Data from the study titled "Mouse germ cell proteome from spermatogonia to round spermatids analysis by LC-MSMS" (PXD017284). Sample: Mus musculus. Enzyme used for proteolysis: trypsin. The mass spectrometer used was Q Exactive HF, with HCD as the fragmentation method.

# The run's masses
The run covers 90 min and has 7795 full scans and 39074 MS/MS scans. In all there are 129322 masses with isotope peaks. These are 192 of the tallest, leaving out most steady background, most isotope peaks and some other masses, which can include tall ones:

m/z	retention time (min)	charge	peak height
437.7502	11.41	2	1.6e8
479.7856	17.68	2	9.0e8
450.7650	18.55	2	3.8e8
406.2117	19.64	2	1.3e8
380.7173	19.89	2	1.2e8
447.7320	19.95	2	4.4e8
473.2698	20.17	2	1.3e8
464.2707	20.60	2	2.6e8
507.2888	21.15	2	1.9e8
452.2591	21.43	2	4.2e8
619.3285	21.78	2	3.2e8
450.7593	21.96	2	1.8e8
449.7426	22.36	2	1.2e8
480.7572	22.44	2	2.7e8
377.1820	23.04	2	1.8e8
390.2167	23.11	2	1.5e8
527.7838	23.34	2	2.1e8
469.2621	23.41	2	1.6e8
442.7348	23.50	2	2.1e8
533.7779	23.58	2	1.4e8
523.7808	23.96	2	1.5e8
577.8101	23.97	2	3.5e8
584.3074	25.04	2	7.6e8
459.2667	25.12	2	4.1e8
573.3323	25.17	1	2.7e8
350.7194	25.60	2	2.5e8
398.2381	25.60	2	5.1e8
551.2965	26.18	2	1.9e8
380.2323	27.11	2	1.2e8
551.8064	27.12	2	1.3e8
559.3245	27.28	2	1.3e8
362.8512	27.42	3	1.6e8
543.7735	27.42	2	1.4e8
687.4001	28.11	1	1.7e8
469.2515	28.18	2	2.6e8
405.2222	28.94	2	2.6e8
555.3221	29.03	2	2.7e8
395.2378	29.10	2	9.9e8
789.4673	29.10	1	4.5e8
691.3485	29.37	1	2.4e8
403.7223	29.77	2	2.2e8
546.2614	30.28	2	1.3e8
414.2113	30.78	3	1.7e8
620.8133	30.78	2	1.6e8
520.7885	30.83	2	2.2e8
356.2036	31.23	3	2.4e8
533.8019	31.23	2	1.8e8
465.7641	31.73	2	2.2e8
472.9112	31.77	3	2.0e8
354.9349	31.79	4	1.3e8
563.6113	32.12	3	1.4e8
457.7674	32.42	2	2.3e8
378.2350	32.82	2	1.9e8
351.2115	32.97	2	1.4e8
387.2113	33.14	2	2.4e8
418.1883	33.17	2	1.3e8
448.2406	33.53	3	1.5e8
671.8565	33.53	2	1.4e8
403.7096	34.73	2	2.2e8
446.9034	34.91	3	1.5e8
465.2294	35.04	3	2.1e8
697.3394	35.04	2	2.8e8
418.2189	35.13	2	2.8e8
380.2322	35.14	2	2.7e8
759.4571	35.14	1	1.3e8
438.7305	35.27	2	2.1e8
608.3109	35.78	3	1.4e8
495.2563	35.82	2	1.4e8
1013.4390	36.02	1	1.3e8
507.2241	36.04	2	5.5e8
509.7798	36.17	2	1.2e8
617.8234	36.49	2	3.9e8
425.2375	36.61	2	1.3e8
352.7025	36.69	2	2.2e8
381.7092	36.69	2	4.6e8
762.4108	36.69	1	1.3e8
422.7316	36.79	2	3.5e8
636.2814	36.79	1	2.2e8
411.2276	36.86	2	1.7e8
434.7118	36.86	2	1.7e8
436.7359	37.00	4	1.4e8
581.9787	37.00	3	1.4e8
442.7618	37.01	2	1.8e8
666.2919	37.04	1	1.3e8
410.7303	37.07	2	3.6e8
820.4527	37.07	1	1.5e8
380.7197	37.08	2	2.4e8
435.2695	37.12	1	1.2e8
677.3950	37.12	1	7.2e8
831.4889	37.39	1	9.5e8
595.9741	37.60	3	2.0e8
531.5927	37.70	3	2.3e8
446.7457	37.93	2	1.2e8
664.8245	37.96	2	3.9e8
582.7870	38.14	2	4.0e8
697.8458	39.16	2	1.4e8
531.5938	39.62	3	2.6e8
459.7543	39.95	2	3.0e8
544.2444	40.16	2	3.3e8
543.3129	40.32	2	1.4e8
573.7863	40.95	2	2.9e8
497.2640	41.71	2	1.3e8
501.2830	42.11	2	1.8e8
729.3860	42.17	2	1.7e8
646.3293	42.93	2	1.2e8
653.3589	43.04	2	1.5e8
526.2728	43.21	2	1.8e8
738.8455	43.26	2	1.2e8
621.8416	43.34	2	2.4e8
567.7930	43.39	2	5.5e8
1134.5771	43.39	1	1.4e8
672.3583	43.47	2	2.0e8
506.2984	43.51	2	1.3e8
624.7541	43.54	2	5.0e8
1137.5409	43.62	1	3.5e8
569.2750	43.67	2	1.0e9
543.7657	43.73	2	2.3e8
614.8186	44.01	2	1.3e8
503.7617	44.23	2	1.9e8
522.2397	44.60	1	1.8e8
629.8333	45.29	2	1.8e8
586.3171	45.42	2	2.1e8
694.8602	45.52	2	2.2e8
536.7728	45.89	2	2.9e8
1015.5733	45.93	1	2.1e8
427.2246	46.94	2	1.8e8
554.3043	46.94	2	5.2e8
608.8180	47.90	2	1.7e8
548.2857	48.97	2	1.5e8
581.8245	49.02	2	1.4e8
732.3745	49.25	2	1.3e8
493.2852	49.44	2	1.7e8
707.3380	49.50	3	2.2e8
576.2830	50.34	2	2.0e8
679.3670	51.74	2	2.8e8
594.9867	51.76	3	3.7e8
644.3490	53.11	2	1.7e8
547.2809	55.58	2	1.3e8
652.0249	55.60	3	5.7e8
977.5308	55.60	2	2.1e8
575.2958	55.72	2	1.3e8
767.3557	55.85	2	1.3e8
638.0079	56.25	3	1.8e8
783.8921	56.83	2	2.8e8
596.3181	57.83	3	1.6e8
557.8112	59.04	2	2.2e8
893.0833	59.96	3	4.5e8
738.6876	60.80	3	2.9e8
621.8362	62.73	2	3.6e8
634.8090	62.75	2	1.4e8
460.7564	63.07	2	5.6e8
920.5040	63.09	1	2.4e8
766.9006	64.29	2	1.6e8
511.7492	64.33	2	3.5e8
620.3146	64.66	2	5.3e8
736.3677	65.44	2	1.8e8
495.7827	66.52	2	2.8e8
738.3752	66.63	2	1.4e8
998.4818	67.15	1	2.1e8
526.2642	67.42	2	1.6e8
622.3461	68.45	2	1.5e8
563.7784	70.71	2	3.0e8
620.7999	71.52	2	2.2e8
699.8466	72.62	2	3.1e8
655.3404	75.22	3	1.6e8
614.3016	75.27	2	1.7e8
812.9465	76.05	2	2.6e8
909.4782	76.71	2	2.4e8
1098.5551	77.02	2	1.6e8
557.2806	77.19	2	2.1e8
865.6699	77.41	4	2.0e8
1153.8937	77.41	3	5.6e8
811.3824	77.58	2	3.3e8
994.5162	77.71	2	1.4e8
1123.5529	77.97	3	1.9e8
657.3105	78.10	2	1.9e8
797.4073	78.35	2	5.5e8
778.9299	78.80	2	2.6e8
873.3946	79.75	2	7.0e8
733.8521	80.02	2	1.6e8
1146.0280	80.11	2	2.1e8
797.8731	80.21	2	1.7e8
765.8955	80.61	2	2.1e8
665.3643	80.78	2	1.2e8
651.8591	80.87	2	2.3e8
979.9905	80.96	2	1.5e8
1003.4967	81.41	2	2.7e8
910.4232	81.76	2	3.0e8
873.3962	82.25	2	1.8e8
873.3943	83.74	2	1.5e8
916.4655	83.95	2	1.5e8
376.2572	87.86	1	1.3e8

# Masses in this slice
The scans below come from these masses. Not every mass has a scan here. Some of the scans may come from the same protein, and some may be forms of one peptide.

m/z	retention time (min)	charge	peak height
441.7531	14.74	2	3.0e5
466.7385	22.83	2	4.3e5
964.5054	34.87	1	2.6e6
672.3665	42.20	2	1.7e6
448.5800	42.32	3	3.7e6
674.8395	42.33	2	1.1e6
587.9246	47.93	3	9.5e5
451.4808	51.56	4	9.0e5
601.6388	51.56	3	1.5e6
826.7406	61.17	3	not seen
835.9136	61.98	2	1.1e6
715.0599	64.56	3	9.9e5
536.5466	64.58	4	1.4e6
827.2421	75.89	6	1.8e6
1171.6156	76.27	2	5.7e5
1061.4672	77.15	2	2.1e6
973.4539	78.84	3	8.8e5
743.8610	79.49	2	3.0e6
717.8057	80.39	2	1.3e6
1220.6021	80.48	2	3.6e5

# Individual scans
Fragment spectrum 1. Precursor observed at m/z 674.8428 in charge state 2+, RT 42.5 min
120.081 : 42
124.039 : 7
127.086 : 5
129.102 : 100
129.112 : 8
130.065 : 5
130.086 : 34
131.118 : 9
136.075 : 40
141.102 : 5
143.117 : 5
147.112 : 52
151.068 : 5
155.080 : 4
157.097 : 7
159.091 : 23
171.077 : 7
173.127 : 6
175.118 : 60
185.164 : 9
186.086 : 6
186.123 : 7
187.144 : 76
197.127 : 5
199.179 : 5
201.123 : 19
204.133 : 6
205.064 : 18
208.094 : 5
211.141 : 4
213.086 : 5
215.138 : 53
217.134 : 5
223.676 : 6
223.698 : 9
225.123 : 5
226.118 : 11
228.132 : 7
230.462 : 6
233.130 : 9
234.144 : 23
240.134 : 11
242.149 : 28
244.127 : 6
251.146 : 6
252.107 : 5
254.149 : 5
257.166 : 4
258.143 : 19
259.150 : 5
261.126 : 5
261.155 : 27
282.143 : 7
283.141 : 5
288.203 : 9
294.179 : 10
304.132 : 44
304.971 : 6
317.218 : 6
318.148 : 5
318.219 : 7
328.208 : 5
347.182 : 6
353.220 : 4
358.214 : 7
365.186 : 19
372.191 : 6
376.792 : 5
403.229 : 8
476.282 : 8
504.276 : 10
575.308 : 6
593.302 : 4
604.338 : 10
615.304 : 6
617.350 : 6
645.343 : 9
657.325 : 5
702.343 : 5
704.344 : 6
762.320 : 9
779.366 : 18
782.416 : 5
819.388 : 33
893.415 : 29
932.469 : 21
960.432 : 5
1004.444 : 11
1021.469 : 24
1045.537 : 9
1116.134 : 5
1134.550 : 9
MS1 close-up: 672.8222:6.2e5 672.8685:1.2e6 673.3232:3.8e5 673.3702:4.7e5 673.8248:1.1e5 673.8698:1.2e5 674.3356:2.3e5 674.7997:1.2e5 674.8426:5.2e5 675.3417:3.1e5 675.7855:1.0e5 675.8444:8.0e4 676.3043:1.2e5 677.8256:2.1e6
Proposed sequence: VGM(+15.99)LLDEASGVNK (strong, 90%)
From: Exosome complex component 10 (Exosc10, P56960)
Fragment ions: 129.102 [a2] | 130.086 [y1-NH3] | 147.112 [y1] | 157.097 [b2] | 240.134 [b3-CH4SO] | 244.127 [y2-NH3] | 261.155 [y2] | 304.132 [b3] | 318.148 [int(GM(+15.99)L)] | 353.220 [b4-CH4SO] | 504.276 [y5] | 575.308 [y6] | 704.344 [y7] | 819.388 [y8] | 932.469 [y9] | 1045.537 [y10]

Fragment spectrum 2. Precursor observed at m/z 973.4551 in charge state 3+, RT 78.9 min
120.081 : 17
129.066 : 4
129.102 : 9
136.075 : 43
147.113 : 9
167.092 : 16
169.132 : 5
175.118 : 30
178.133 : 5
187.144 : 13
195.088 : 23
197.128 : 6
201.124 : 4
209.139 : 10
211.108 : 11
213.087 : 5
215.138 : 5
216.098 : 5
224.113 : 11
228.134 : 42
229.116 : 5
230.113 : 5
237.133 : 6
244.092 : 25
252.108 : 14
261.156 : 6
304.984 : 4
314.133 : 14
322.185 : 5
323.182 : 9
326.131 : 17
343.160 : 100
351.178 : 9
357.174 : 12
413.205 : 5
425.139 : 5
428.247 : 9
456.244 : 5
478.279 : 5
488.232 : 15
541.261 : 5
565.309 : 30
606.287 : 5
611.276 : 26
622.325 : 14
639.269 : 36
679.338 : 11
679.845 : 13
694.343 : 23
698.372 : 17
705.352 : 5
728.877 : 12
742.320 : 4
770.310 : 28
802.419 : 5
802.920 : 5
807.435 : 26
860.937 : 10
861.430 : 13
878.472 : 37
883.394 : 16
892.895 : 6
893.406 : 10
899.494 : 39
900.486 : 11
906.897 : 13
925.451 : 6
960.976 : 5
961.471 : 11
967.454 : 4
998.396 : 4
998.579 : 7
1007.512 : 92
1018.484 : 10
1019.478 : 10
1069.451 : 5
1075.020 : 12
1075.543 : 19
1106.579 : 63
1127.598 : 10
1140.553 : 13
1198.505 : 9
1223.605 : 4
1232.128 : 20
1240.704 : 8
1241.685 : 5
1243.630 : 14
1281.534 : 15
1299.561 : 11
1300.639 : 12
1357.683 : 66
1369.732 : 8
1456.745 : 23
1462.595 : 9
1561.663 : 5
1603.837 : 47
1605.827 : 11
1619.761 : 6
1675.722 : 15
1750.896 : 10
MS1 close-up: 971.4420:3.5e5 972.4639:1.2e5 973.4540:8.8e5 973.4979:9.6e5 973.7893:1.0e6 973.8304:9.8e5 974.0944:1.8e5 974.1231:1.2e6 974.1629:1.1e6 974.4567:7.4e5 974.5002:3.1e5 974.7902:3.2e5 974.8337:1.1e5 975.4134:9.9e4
Proposed sequence: LTDDGHMLDAETYVGGHVEALESGVFR (very strong, 99%)
From: DNA polymerase epsilon catalytic subunit A (Pole, Q9WVF7)
Fragment ions: 120.081 [imm F] | 136.075 [imm Y] | 167.092 [int(GH-CO)] | 175.118 [y1] | 187.144 [a2] | 195.088 [int(GH)] | 197.128 [b2-H2O] | 201.124 [int(LD-CO)] | 209.139 [int(HV-CO)] | 215.138 [b2] | 229.116 [int(LD)] | 237.133 [int(HV)] | 252.108 [int(GGH)] | 322.185 [y2] | 351.178 [int(VGGH)] | 425.139 [int(DDGH)] | 478.279 [y4] | 565.309 [y5] | 611.276 [a6] | 622.325 [y11^2+] | 639.269 [b6] | 679.338 [y13^2+] | 679.845 [y13^2+ iso1] | 694.343 [y6] | 728.877 [y14^2+] | 742.320 [a7] | 770.310 [b7] | 807.435 [y7] | 860.937 [y16^2+] | 861.430 [y8-NH3] | 878.472 [y8] | 883.394 [b8] | 906.897 [b17^2+] | 925.451 [y17^2+] | 960.976 [y18^2+] | 967.454 [parent-H2O^3+] | 1007.512 [y9] | 1018.484 [y19^2+] | 1069.451 [b10] | 1075.020 [y20^2+] | 1106.579 [y10] | 1140.553 [y21^2+] | 1198.505 [b11] | 1243.630 [y11] | 1281.534 [b12-H2O] | 1299.561 [b12] | 1300.639 [y12] | 1357.683 [y13] | 1456.745 [y14] | 1462.595 [b13] | 1561.663 [b14] | 1675.722 [b16]
Apparently also in the isolation window: VQDLPTDVQTAFPHELEVPVLSEAQR, 3+, precursor 973.50. Ions: 228.134 [b2] | 343.160 [b3] | 456.244 [b4] | 899.494 [y8] | 1127.598 [y10] | 1369.732 [y12] | 1603.837 [y14] | 1750.896 [y15]

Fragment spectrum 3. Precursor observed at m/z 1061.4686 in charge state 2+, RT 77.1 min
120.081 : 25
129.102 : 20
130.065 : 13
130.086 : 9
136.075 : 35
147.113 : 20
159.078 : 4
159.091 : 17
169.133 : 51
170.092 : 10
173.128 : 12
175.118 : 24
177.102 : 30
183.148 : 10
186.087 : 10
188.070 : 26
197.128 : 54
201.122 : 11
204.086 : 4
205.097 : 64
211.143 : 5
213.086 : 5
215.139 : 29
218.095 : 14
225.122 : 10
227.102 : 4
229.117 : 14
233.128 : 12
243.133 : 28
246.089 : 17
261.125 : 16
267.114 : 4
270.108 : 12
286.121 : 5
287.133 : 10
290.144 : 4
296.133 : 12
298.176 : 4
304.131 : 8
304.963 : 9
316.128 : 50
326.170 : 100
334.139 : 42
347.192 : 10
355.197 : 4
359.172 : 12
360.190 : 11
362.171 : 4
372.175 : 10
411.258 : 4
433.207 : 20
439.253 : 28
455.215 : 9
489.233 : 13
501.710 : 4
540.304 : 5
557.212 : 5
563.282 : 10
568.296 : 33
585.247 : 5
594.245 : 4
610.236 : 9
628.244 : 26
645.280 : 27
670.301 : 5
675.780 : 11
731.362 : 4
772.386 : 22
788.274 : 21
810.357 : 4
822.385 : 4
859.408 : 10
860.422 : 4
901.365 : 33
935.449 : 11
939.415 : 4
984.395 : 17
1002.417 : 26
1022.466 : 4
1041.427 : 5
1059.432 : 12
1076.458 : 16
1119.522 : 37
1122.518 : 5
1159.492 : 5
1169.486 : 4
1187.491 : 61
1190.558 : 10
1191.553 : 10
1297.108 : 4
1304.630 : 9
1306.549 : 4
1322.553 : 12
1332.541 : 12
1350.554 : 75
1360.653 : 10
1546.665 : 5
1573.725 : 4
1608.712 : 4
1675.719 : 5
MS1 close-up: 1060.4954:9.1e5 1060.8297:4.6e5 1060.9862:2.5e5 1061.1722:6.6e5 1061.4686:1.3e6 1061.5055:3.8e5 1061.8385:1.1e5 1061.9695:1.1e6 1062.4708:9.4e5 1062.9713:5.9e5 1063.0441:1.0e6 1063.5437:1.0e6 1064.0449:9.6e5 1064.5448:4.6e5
Proposed sequence: TGHC(+57.02)TAC(+57.02)LTGQYPVELEW (very strong, 99%)
From: Amidophosphoribosyltransferase (Ppat, Q8CIH9)
Fragment ions: 136.075 [imm Y] | 159.078 [b2] | 159.091 [imm W] | 205.097 [y1] | 287.133 [int(TGQ)] | 296.133 [b3] | 316.128 [y2-H2O] | 326.170 [int(PVE)] | 334.139 [y2] | 360.190 [int(YPV)] | 372.175 [int(ELE)] | 439.253 [int(PVEL)] | 489.233 [int(YPVE)] | 501.710 [b9^2+] | 557.212 [b5] | 568.296 [int(PVELE)] | 585.247 [b11-H2O^2+] | 594.245 [b11^2+] | 610.236 [b6-H2O] | 628.244 [b6] | 675.780 [b12^2+] | 772.386 [y6] | 788.274 [b7] | 901.365 [b8] | 935.449 [y7] | 984.395 [b9-H2O] | 1002.417 [b9] | 1041.427 [b10-H2O] | 1059.432 [b10] | 1159.492 [a11] | 1169.486 [b11-H2O] | 1187.491 [b11] | 1322.553 [a12] | 1332.541 [b12-H2O] | 1350.554 [b12] | 1546.665 [b14] | 1675.719 [b15]

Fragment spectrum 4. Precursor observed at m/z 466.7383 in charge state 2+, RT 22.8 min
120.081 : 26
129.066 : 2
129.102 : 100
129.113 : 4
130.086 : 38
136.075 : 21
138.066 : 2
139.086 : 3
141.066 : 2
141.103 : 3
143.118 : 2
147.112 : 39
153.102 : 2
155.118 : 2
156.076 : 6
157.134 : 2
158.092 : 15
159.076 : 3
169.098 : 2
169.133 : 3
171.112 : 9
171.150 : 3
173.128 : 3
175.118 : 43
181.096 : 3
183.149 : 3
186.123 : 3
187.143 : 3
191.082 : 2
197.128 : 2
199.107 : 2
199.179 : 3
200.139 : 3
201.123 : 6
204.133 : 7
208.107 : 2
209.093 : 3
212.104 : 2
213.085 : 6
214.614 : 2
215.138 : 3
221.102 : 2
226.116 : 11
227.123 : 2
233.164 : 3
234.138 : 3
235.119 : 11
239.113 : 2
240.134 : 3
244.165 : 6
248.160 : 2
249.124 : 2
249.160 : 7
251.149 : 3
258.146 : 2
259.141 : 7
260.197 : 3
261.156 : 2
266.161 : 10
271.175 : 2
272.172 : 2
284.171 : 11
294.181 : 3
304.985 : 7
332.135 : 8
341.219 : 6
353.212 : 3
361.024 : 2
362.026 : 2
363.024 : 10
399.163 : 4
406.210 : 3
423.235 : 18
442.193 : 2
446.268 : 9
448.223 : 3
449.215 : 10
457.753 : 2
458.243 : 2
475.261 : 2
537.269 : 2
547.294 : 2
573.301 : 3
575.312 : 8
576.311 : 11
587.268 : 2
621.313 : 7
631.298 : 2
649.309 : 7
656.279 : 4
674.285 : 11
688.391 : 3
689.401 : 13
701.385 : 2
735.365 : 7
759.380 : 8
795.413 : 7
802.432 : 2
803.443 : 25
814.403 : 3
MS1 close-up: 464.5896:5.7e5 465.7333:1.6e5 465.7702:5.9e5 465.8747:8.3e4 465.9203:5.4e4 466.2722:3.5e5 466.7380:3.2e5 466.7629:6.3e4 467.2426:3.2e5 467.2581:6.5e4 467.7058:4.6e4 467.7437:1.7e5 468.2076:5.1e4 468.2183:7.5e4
Proposed sequence: HPDWLHK (strong, 90%)
From: DNA polymerase epsilon catalytic subunit A (Pole, Q9WVF7)
Fragment ions: 129.102 [y1-H2O] | 130.086 [y1-NH3] | 147.112 [y1] | 235.119 [b2] | 266.161 [y2-H2O] | 284.171 [y2] | 332.135 [b3-H2O] | 621.313 [a5] | 631.298 [b5-H2O] | 649.309 [b5] | 795.413 [y6]

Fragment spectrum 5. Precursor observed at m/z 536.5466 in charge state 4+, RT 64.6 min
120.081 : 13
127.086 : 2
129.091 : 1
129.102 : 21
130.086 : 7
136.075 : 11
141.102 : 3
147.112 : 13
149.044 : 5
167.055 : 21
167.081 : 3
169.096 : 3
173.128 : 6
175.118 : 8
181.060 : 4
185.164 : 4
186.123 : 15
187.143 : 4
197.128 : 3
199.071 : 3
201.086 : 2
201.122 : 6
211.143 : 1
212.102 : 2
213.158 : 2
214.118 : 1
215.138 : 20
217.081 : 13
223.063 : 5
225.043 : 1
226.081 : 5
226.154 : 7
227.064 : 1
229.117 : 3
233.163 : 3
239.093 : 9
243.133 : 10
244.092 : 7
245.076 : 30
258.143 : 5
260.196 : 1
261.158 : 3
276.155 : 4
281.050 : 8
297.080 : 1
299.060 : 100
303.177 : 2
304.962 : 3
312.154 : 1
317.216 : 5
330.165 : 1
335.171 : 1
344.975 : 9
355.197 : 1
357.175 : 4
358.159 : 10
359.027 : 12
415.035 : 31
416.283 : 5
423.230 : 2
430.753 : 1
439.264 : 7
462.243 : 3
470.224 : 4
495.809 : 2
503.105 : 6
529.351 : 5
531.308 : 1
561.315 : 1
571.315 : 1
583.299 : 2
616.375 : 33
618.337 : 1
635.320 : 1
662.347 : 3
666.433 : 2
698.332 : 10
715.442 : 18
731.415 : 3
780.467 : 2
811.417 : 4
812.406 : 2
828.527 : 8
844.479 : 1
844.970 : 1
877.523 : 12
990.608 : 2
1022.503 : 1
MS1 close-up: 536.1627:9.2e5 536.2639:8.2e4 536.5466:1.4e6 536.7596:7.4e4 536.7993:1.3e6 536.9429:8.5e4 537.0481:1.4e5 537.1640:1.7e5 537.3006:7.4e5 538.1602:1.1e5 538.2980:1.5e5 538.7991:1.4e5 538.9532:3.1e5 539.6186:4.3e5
Proposed sequence: LENVPKEDLDLPNHLVGLK (very strong, 99%)
From: DNA polymerase epsilon catalytic subunit A (Pole, Q9WVF7)
Fragment ions: 129.102 [y1-H2O] | 130.086 [y1-NH3] | 147.112 [y1] | 215.138 [a2] | 243.133 [b2] | 260.196 [y2] | 317.216 [y3] | 357.175 [b3] | 416.283 [y4] | 430.753 [y8-NH3^2+] | 439.264 [y8^2+] | 495.809 [y9^2+] | 666.433 [y6] | 780.467 [y7] | 844.479 [y15^2+] | 877.523 [y8] | 990.608 [y9]
Apparently also in the isolation window: DELVSILQR, 2+, precursor 536.80. Ions: 175.118 [y1] | 245.076 [b2] | 303.177 [y2] | 358.159 [b3] | 616.375 [y5] | 715.442 [y6] | 828.527 [y7]

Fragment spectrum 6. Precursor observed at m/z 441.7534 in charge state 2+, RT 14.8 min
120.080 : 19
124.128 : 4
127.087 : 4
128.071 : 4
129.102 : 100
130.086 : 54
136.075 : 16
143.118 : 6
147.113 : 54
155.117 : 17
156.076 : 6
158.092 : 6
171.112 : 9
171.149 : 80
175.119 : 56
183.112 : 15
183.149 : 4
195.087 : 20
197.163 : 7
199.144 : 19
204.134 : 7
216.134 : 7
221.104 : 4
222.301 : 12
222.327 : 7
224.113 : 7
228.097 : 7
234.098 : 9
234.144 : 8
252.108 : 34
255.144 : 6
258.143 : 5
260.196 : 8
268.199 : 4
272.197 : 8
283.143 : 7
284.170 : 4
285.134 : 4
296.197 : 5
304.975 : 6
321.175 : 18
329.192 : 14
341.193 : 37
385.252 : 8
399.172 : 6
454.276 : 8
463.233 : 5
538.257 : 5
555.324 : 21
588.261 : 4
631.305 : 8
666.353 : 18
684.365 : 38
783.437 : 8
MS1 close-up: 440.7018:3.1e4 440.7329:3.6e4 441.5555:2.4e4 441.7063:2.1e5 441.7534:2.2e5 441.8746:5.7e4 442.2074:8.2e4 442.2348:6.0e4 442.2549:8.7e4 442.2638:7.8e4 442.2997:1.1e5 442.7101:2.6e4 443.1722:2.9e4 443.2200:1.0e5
Proposed sequence: VVETLHGK (very strong, 99%)
From: Amidophosphoribosyltransferase (Ppat, Q8CIH9)
Fragment ions: 129.102 [y1-H2O] | 130.086 [y1-NH3] | 147.113 [y1] | 171.149 [a2] | 195.087 [int(HG)] | 199.144 [b2] | 204.134 [y2] | 341.193 [y3] | 454.276 [y4] | 555.324 [y5] | 666.353 [y6-H2O] | 684.365 [y6] | 783.437 [y7]

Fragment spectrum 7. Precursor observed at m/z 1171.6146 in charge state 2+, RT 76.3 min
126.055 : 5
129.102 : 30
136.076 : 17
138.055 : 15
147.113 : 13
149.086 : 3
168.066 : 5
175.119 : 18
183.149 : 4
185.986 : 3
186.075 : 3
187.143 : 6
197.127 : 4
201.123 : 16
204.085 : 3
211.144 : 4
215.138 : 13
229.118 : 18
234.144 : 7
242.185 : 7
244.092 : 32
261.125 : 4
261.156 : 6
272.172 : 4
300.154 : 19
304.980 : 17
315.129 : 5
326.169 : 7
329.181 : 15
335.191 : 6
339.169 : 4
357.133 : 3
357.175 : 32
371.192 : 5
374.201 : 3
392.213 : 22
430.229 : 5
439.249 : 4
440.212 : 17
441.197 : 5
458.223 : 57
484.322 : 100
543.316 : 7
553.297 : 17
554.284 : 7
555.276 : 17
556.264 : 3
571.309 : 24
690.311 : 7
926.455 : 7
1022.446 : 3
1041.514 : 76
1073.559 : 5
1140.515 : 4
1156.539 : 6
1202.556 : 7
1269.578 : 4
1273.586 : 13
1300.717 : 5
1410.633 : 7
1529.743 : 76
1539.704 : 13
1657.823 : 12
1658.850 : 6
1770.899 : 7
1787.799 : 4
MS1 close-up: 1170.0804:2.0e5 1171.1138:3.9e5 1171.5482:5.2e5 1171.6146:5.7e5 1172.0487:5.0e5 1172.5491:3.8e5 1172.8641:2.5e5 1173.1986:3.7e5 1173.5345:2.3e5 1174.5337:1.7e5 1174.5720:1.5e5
Proposed sequence: TINEILKPYIDPEESDPVIR at M+1 (very strong, 99%)
From: Box C/D snoRNA protein 1 (Znhit6, Q3UFB2)
Fragment ions: 136.076 [imm Y] | 175.119 [y1] | 187.143 [a2] | 197.127 [b2-H2O] | 201.123 [int(ID-CO)] | 215.138 [b2] | 229.118 [int(ID)] | 242.185 [int(LK)] | 244.092 [int(NE)] | 326.169 [int(IDP)] | 329.181 [b3] | 357.175 [int(INE)] | 430.229 [a4] | 440.212 [b4-H2O] | 441.197 [b4-NH3] | 458.223 [b4] | 484.322 [y4] | 553.297 [b5-H2O] | 554.284 [b5-NH3] | 571.309 [b5] | 926.455 [y8-H2O] | 1041.514 [y9] | 1156.539 [y10] | 1300.717 [b11] | 1529.743 [y13] | 1657.823 [y14] | 1770.899 [y15]

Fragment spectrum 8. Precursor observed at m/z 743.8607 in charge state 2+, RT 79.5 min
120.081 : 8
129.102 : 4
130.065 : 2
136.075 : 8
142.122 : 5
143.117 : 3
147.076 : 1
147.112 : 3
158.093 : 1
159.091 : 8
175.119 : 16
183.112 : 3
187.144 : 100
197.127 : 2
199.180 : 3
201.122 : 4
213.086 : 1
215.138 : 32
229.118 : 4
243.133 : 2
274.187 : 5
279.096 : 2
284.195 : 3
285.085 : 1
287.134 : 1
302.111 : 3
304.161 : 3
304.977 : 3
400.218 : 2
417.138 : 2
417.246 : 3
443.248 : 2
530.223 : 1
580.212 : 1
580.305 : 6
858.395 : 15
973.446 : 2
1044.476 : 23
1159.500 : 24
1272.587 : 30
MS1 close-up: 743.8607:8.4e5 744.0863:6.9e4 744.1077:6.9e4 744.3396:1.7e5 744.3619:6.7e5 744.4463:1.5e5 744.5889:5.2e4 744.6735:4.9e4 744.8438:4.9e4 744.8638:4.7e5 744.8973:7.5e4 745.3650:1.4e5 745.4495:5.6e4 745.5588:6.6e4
Proposed sequence: TILDWDYYIER (very strong, 99%)
From: DNA polymerase epsilon catalytic subunit A (Pole, Q9WVF7)
Fragment ions: 136.075 [imm Y] | 158.093 [y1-NH3] | 159.091 [imm W] | 175.119 [y1] | 187.144 [a2] | 197.127 [b2-H2O] | 201.122 [int(LD-CO)] | 215.138 [b2] | 229.118 [int(LD)] | 243.133 [int(IE)] | 279.096 [int(DY)] | 287.134 [y2-NH3] | 302.111 [int(DW)] | 304.161 [y2] | 400.218 [y3-NH3] | 417.138 [int(DWD)] | 417.246 [y3] | 443.248 [b4] | 530.223 [int(LDWD)] | 580.305 [y4] | 858.395 [y6] | 1044.476 [y7] | 1159.500 [y8] | 1272.587 [y9]

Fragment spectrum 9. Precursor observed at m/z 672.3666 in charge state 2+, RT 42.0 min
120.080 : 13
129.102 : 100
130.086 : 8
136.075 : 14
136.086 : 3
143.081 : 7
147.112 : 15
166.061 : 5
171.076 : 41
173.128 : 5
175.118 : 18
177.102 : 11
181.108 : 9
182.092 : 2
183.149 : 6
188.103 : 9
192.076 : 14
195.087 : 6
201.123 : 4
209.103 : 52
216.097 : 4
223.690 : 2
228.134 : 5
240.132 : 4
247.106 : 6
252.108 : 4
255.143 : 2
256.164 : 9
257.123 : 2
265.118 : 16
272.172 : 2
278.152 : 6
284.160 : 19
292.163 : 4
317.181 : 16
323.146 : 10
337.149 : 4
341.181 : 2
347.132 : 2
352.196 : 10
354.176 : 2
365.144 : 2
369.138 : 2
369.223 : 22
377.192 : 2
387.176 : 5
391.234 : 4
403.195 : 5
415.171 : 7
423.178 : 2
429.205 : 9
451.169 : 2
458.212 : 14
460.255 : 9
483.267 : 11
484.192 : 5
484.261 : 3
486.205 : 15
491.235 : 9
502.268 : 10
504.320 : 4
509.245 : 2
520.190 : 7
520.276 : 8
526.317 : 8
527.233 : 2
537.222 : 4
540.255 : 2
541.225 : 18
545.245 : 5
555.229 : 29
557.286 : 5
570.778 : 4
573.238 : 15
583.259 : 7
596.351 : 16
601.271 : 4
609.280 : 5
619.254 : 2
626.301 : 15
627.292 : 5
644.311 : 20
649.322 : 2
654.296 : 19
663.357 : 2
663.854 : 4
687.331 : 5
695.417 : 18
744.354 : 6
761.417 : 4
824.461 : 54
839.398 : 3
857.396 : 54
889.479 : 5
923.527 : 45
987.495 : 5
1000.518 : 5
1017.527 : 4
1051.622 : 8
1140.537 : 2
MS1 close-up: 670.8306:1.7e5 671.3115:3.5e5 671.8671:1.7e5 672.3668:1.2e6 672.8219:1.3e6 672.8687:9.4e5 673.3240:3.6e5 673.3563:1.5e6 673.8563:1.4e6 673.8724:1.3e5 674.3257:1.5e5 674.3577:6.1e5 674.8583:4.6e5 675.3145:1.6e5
Proposed sequence: EYKVEVLNPPR (very strong, 99%)
From: Ubiquitin-like domain-containing CTD phosphatase 1 (Ublcp1, Q8BGR9)
Fragment ions: 136.075 [imm Y] | 175.118 [y1] | 255.143 [y2-NH3] | 265.118 [a2] | 272.172 [y2] | 352.196 [y3-NH3] | 369.223 [y3] | 403.195 [b3-H2O] | 483.267 [y4] | 502.268 [b4-H2O] | 520.276 [b4] | 526.317 [y9^2+] | 596.351 [y5] | 649.322 [b5] | 663.357 [parent-H2O^2+] | 663.854 [parent-NH3^2+] | 695.417 [y6] | 824.461 [y7] | 923.527 [y8] | 1051.622 [y9]
Apparently also in the isolation window: ISQQQEQLLMK, 2+, precursor 673.36. Ions: 147.112 [y1] | 201.123 [b2] | 278.152 [y2] | 391.234 [y3] | 504.320 [y4] | 761.417 [y6] | 889.479 [y7]

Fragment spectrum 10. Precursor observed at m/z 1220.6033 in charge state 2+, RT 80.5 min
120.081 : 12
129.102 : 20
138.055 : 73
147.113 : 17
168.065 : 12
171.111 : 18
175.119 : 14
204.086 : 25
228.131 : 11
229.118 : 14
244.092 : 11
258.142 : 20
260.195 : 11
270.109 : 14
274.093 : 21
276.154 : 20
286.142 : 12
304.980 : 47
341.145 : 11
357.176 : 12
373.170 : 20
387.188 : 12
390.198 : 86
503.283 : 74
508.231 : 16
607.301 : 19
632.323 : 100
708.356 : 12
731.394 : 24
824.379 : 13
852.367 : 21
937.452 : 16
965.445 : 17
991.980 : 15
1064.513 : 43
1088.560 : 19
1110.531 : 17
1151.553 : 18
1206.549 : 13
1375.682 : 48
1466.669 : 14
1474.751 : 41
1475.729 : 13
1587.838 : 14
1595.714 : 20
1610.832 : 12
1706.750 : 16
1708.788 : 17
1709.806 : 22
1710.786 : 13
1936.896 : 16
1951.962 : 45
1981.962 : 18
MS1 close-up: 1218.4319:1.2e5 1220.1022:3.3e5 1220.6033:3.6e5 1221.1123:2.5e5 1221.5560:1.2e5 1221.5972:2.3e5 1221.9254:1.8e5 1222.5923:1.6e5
Proposed sequence: AVGETPC(+57.02)HLVSSLDELVELNEK at M+1 (very strong, 99%)
From: Exosome complex component 10 (Exosc10, P56960)
Fragment ions: 129.102 [y1-H2O] | 147.113 [y1] | 171.111 [b2] | 228.131 [b3] | 229.118 [int(LD)] | 244.092 [int(NE)] | 258.142 [y2-H2O] | 276.154 [y2] | 357.176 [b4] | 373.170 [y3-NH3] | 387.188 [int(VGET)] | 390.198 [y3] | 503.283 [y4] | 508.231 [int(PC(+57.02)HL)] | 607.301 [int(PC(+57.02)HLV)] | 632.323 [y5] | 731.394 [y6] | 852.367 [b8] | 937.452 [a9] | 965.445 [b9] | 1064.513 [b10] | 1088.560 [y9] | 1151.553 [b11] | 1375.682 [y12] | 1466.669 [b14] | 1474.751 [y13] | 1587.838 [y14] | 1595.714 [b15] | 1708.788 [b16] | 1709.806 [b16 iso1] | 1936.896 [b18] | 1981.962 [y17]

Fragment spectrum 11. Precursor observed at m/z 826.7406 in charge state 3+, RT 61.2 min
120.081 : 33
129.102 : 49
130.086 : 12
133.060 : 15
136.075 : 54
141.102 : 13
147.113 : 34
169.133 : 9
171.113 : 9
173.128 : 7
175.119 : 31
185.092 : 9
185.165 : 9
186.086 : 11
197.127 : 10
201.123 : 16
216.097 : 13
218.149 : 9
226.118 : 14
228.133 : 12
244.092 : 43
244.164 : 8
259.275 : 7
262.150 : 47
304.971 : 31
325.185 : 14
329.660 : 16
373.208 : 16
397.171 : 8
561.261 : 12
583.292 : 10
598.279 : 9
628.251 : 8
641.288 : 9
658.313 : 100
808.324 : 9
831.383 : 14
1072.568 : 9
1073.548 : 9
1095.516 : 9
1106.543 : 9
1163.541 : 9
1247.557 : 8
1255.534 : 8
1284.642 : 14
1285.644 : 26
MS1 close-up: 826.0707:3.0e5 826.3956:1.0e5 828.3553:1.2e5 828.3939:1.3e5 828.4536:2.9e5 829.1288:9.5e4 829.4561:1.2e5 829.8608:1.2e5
Proposed sequence: VPAGVQELTHC(+57.02)PDTSLLPPSDSR at M+2 (strong, 90%)
From: Multiple ankyrin repeats single KH domain binding protein 3 (Maskbp3, F6RUI8)
Fragment ions: 169.133 [a2] | 175.119 [y1] | 197.127 [b2] | 226.118 [int(PAG)] | 228.133 [int(AGV)] | 262.150 [y2] | 325.185 [b4] | 329.660 [y6^2+] | 397.171 [int(PPSD)] | 561.261 [y5] | 641.288 [y6-NH3] | 658.313 [y6] | 1072.568 [y10] | 1284.642 [y12] | 1285.644 [y12 iso1]

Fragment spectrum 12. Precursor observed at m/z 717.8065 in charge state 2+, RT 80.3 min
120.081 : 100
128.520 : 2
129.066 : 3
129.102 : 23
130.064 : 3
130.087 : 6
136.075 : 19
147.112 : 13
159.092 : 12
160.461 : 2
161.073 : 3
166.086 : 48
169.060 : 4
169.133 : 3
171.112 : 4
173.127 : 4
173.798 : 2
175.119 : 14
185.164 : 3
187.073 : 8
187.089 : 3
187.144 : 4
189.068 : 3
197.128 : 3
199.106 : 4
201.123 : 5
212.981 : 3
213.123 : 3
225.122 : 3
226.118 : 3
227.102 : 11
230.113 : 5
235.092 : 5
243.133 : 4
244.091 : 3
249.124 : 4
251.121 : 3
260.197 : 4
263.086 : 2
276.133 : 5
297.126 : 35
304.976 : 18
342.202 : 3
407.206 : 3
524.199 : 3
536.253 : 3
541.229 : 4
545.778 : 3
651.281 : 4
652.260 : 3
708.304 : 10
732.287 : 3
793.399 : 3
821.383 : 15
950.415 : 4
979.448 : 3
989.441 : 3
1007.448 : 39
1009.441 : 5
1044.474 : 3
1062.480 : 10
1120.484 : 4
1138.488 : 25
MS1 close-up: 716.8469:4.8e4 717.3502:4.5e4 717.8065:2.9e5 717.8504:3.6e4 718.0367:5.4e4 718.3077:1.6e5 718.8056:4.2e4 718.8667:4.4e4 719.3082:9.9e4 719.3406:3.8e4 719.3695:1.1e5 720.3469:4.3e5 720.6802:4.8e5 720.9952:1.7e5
Proposed sequence: KFMEDGLEGMMF (very strong, 99%)
From: Replication factor C subunit 3 (Rfc3, Q8R323)
Fragment ions: 120.081 [imm F] | 161.073 [int(GM-CO)] | 166.086 [y1] | 169.060 [int(EG-H2O)] | 171.112 [int(GL)] | 187.073 [int(EG)] | 189.068 [int(GM)] | 225.122 [int(LE-H2O)] | 235.092 [int(MM-CO)] | 243.133 [int(LE)] | 263.086 [int(MM)] | 297.126 [y2] | 407.206 [b3] | 536.253 [b4] | 651.281 [b5] | 708.304 [b6] | 821.383 [b7] | 950.415 [b8] | 979.448 [a9] | 989.441 [b9-H2O] | 1007.448 [b9] | 1120.484 [b10-H2O] | 1138.488 [b10]

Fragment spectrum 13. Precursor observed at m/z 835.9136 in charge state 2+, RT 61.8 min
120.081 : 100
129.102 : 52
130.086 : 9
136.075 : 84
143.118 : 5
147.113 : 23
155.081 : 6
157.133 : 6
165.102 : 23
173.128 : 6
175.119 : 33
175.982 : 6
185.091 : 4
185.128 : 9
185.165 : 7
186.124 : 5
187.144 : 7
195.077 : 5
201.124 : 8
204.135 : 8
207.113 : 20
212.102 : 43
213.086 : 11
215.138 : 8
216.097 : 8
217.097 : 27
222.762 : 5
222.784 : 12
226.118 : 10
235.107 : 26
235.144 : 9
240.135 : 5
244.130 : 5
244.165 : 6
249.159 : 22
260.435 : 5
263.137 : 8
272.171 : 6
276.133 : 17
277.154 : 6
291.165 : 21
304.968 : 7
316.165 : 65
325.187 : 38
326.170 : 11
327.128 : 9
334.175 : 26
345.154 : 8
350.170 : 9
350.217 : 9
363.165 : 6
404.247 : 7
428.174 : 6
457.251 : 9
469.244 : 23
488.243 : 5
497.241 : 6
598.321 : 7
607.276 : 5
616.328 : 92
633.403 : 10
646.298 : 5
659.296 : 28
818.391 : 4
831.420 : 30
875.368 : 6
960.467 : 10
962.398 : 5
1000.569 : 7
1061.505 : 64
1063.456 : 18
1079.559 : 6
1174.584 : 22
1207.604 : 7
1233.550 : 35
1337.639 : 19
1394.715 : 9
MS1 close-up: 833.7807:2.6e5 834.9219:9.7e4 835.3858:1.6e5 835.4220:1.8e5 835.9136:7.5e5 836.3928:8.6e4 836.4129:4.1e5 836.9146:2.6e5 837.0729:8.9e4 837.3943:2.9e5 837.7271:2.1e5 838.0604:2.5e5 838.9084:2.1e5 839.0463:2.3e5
Proposed sequence: FSVYITESQPDLSGK (very strong, 99%)
From: Translation initiation factor eIF2B subunit alpha (Eif2b1, Q99LC8)
Fragment ions: 120.081 [imm F] | 129.102 [y1-H2O] | 130.086 [y1-NH3] | 136.075 [imm Y] | 147.113 [y1] | 173.128 [int(LS-CO)] | 185.091 [int(PD-CO)] | 186.124 [y2-H2O] | 187.144 [int(IT-CO)] | 201.124 [int(LS)] | 204.135 [y2] | 207.113 [a2] | 213.086 [int(PD)] | 215.138 [int(IT)] | 216.097 [int(SQ)] | 217.097 [b2-H2O] | 226.118 [int(QP)] | 235.107 [b2] | 235.144 [int(VY-CO)] | 249.159 [int(YI-CO)] | 263.137 [int(VY)] | 277.154 [int(YI)] | 291.165 [y3] | 316.165 [b3-H2O] | 326.170 [int(PDL)] | 334.175 [b3] | 350.170 [int(SVY)] | 404.247 [y4] | 428.174 [int(SQPD)] | 469.244 [a4] | 497.241 [b4] | 598.321 [y6-H2O] | 616.328 [y6] | 831.420 [y8] | 960.467 [y9] | 1061.505 [y10] | 1174.584 [y11] | 1337.639 [y12]

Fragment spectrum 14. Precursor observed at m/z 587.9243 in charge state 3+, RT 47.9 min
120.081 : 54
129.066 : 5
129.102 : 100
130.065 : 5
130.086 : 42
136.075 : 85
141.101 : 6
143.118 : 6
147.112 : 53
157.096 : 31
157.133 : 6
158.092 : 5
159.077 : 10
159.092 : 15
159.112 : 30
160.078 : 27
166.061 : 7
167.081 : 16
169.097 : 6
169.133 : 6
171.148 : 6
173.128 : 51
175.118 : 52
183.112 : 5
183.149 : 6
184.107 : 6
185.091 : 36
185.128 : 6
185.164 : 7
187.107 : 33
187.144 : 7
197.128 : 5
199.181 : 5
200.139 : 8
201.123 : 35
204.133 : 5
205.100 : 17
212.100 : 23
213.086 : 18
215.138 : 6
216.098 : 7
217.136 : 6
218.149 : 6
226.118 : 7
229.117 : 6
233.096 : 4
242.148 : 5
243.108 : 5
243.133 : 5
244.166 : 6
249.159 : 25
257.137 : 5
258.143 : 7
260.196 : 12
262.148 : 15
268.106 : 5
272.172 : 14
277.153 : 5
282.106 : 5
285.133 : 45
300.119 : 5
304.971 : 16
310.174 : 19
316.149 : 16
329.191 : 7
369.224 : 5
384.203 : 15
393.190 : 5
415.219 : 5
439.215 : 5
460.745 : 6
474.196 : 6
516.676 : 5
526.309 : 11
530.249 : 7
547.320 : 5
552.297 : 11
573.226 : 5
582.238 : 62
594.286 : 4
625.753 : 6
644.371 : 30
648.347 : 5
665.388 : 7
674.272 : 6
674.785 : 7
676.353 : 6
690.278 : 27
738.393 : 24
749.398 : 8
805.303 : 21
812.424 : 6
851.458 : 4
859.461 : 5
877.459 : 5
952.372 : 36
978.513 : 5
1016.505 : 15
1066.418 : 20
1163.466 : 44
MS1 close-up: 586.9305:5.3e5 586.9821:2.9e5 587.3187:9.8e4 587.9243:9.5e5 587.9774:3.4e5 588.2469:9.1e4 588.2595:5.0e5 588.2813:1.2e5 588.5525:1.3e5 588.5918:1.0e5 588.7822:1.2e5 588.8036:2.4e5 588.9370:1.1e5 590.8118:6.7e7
Proposed sequence: VSLDPSPNFDC(+57.02)HMSR (very strong, 99%)
From: Isoform 2 of Testis-expressed protein 15 (Tex15, F8VPN2-2) (or a close relative)
Fragment ions: 120.081 [imm F] | 158.092 [y1-NH3] | 159.112 [a2] | 169.097 [b2-H2O] | 175.118 [y1] | 187.107 [b2] | 262.148 [y2] | 282.106 [int(DPS-H2O)] | 300.119 [int(DPS)] | 316.149 [int(SLD)] | 393.190 [y3] | 415.219 [b4] | 474.196 [int(PNFD)] | 530.249 [y4] | 582.238 [y9^2+] | 625.753 [y10^2+] | 690.278 [y5] | 805.303 [y6] | 952.372 [y7] | 1066.418 [y8] | 1163.466 [y9]

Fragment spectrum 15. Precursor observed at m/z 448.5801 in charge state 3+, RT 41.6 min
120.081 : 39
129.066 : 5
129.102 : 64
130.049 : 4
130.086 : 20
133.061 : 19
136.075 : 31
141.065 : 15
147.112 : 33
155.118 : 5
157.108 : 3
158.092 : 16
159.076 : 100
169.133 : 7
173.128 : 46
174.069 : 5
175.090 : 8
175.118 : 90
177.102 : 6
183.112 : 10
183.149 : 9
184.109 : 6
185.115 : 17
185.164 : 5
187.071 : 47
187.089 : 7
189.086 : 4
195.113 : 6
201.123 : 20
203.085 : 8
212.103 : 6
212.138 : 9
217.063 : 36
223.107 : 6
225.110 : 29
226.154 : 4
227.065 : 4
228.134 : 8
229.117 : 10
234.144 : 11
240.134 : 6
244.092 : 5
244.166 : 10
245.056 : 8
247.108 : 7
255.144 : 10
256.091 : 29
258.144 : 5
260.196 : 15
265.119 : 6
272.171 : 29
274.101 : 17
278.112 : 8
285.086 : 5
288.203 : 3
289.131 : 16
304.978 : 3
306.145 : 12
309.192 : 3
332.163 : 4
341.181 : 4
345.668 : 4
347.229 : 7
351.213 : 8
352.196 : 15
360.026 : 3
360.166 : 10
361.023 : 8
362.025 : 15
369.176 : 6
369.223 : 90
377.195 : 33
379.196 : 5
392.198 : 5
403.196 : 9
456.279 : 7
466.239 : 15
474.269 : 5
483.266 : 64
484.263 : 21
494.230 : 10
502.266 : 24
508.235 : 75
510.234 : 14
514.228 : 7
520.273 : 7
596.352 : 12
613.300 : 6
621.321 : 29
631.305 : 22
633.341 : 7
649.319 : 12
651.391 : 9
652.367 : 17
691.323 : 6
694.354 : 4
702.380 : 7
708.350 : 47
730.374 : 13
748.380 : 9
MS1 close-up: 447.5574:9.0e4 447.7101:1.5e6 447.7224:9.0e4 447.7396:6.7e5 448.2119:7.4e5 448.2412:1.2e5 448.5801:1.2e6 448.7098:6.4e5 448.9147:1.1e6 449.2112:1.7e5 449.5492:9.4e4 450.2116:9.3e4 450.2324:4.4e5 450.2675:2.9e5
The same neutral mass as scan 9, at another charge and at about the same time. The peaks in common include scan 9's b4, b5, y1, y2, y3, y4 and y5.
Proposed sequence: EYKVEVLNPPR (very strong, 98%)
From: Ubiquitin-like domain-containing CTD phosphatase 1 (Ublcp1, Q8BGR9)
Fragment ions: 136.075 [imm Y] | 157.108 [y1-H2O] | 158.092 [y1-NH3] | 175.118 [y1] | 185.115 [y3^2+] | 255.144 [y2-NH3] | 265.119 [a2] | 272.171 [y2] | 351.213 [y3-H2O] | 352.196 [y3-NH3] | 369.223 [y3] | 403.196 [b3-H2O] | 456.279 [int(KVEV)] | 466.239 [y4-NH3] | 483.266 [y4] | 502.266 [b4-H2O] | 520.273 [b4] | 596.352 [y5] | 621.321 [a5] | 631.305 [b5-H2O] | 649.319 [b5] | 730.374 [b6-H2O] | 748.380 [b6]

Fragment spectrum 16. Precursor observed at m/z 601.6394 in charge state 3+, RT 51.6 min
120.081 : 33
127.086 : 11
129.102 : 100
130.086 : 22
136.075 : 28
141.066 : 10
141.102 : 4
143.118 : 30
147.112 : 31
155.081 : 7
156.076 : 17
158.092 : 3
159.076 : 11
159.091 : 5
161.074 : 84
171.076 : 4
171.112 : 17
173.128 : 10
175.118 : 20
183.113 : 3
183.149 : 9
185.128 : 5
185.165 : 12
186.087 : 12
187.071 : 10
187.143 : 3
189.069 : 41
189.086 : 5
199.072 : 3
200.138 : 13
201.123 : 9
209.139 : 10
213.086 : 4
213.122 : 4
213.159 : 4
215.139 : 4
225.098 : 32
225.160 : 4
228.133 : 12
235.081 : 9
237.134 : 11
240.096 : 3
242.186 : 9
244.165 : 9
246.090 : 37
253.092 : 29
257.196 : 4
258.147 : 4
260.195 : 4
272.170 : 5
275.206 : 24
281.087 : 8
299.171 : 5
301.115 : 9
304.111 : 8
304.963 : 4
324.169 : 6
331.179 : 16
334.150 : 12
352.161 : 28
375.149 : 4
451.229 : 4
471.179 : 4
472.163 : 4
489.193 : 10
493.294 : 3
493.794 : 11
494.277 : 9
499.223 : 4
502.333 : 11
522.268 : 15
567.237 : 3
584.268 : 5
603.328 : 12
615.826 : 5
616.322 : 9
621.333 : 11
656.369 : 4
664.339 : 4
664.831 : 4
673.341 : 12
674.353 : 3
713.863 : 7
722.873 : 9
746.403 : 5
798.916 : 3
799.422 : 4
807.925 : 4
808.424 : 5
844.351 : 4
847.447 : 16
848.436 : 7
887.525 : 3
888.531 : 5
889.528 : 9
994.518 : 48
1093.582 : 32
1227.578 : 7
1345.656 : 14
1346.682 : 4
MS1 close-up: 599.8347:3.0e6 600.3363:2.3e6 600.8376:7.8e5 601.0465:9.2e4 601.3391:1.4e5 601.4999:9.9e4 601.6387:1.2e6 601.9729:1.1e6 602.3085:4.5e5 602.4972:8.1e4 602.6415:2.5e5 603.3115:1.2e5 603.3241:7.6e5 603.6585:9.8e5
Proposed sequence: GMGLVN(+0.98)HVFTEDNLKK (very strong, 98%)
From: Amidophosphoribosyltransferase (Ppat, Q8CIH9)
Fragment ions: 120.081 [imm F] | 129.102 [y1-H2O] | 130.086 [y1-NH3] | 147.112 [y1] | 161.074 [a2] | 189.069 [b2] | 246.090 [b3] | 257.196 [y2-H2O] | 275.206 [y2] | 352.161 [int(VN(+0.98)H)] | 451.229 [int(VN(+0.98)HV)] | 502.333 [y4] | 615.826 [y10^2+] | 664.339 [y11-H2O^2+] | 664.831 [y11-NH3^2+] | 673.341 [y11^2+] | 713.863 [y12-H2O^2+] | 722.873 [y12^2+] | 746.403 [y6] | 798.916 [y14-H2O^2+] | 799.422 [y14-H2O^2+ iso1] | 807.925 [y14^2+] | 808.424 [y14^2+ iso1] | 847.447 [y7] | 994.518 [y8] | 1093.582 [y9]

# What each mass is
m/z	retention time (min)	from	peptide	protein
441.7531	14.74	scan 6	VVETLHGK	Ppat
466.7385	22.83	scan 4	HPDWLHK	Pole
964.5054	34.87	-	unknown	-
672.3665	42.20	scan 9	EYKVEVLNPPR	Ublcp1
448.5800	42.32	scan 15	EYKVEVLNPPR	Ublcp1
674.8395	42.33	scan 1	VGM(+15.99)LLDEASGVNK	Exosc10
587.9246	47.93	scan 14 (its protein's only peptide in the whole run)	VSLDPSPNFDC(+57.02)HMSR	Tex15 (or a close relative) (rests on one peptide)
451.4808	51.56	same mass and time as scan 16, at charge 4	GMGLVN(+0.98)HVFTEDNLKK	Ppat
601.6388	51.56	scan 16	GMGLVN(+0.98)HVFTEDNLKK	Ppat
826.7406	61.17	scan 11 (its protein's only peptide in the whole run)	VPAGVQELTHC(+57.02)PDTSLLPPSDSR at M+2	Maskbp3 (rests on one peptide)
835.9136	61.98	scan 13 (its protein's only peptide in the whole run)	FSVYITESQPDLSGK	Eif2b1 (rests on one peptide)
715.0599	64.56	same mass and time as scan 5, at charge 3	LENVPKEDLDLPNHLVGLK	Pole
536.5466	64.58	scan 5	LENVPKEDLDLPNHLVGLK	Pole
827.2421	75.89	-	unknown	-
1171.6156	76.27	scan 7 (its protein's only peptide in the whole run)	TINEILKPYIDPEESDPVIR at M+1	Znhit6 (rests on one peptide)
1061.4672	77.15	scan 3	TGHC(+57.02)TAC(+57.02)LTGQYPVELEW	Ppat
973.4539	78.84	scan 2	LTDDGHMLDAETYVGGHVEALESGVFR	Pole
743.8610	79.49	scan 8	TILDWDYYIER	Pole
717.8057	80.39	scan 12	KFMEDGLEGMMF	Rfc3
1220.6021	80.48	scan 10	AVGETPC(+57.02)HLVSSLDELVELNEK at M+1	Exosc10

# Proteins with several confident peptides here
- Scans 1 and 10: 2 peptides of Exosome complex component 10 (Exosc10, P56960). These scans cover residues 124-136 and 282-303 of its 887 residues.
- Scans 2, 4, 5 and 8: 4 peptides of DNA polymerase epsilon catalytic subunit A (Pole, Q9WVF7). These scans cover residues 131-149, 527-553, 1126-1136 and 1163-1169 of its 2283 residues.
- Scans 3, 6 and 16: 3 peptides of Amidophosphoribosyltransferase (Ppat, Q8CIH9). These scans cover residues 66-81, 109-116 and 500-517 of its 517 residues.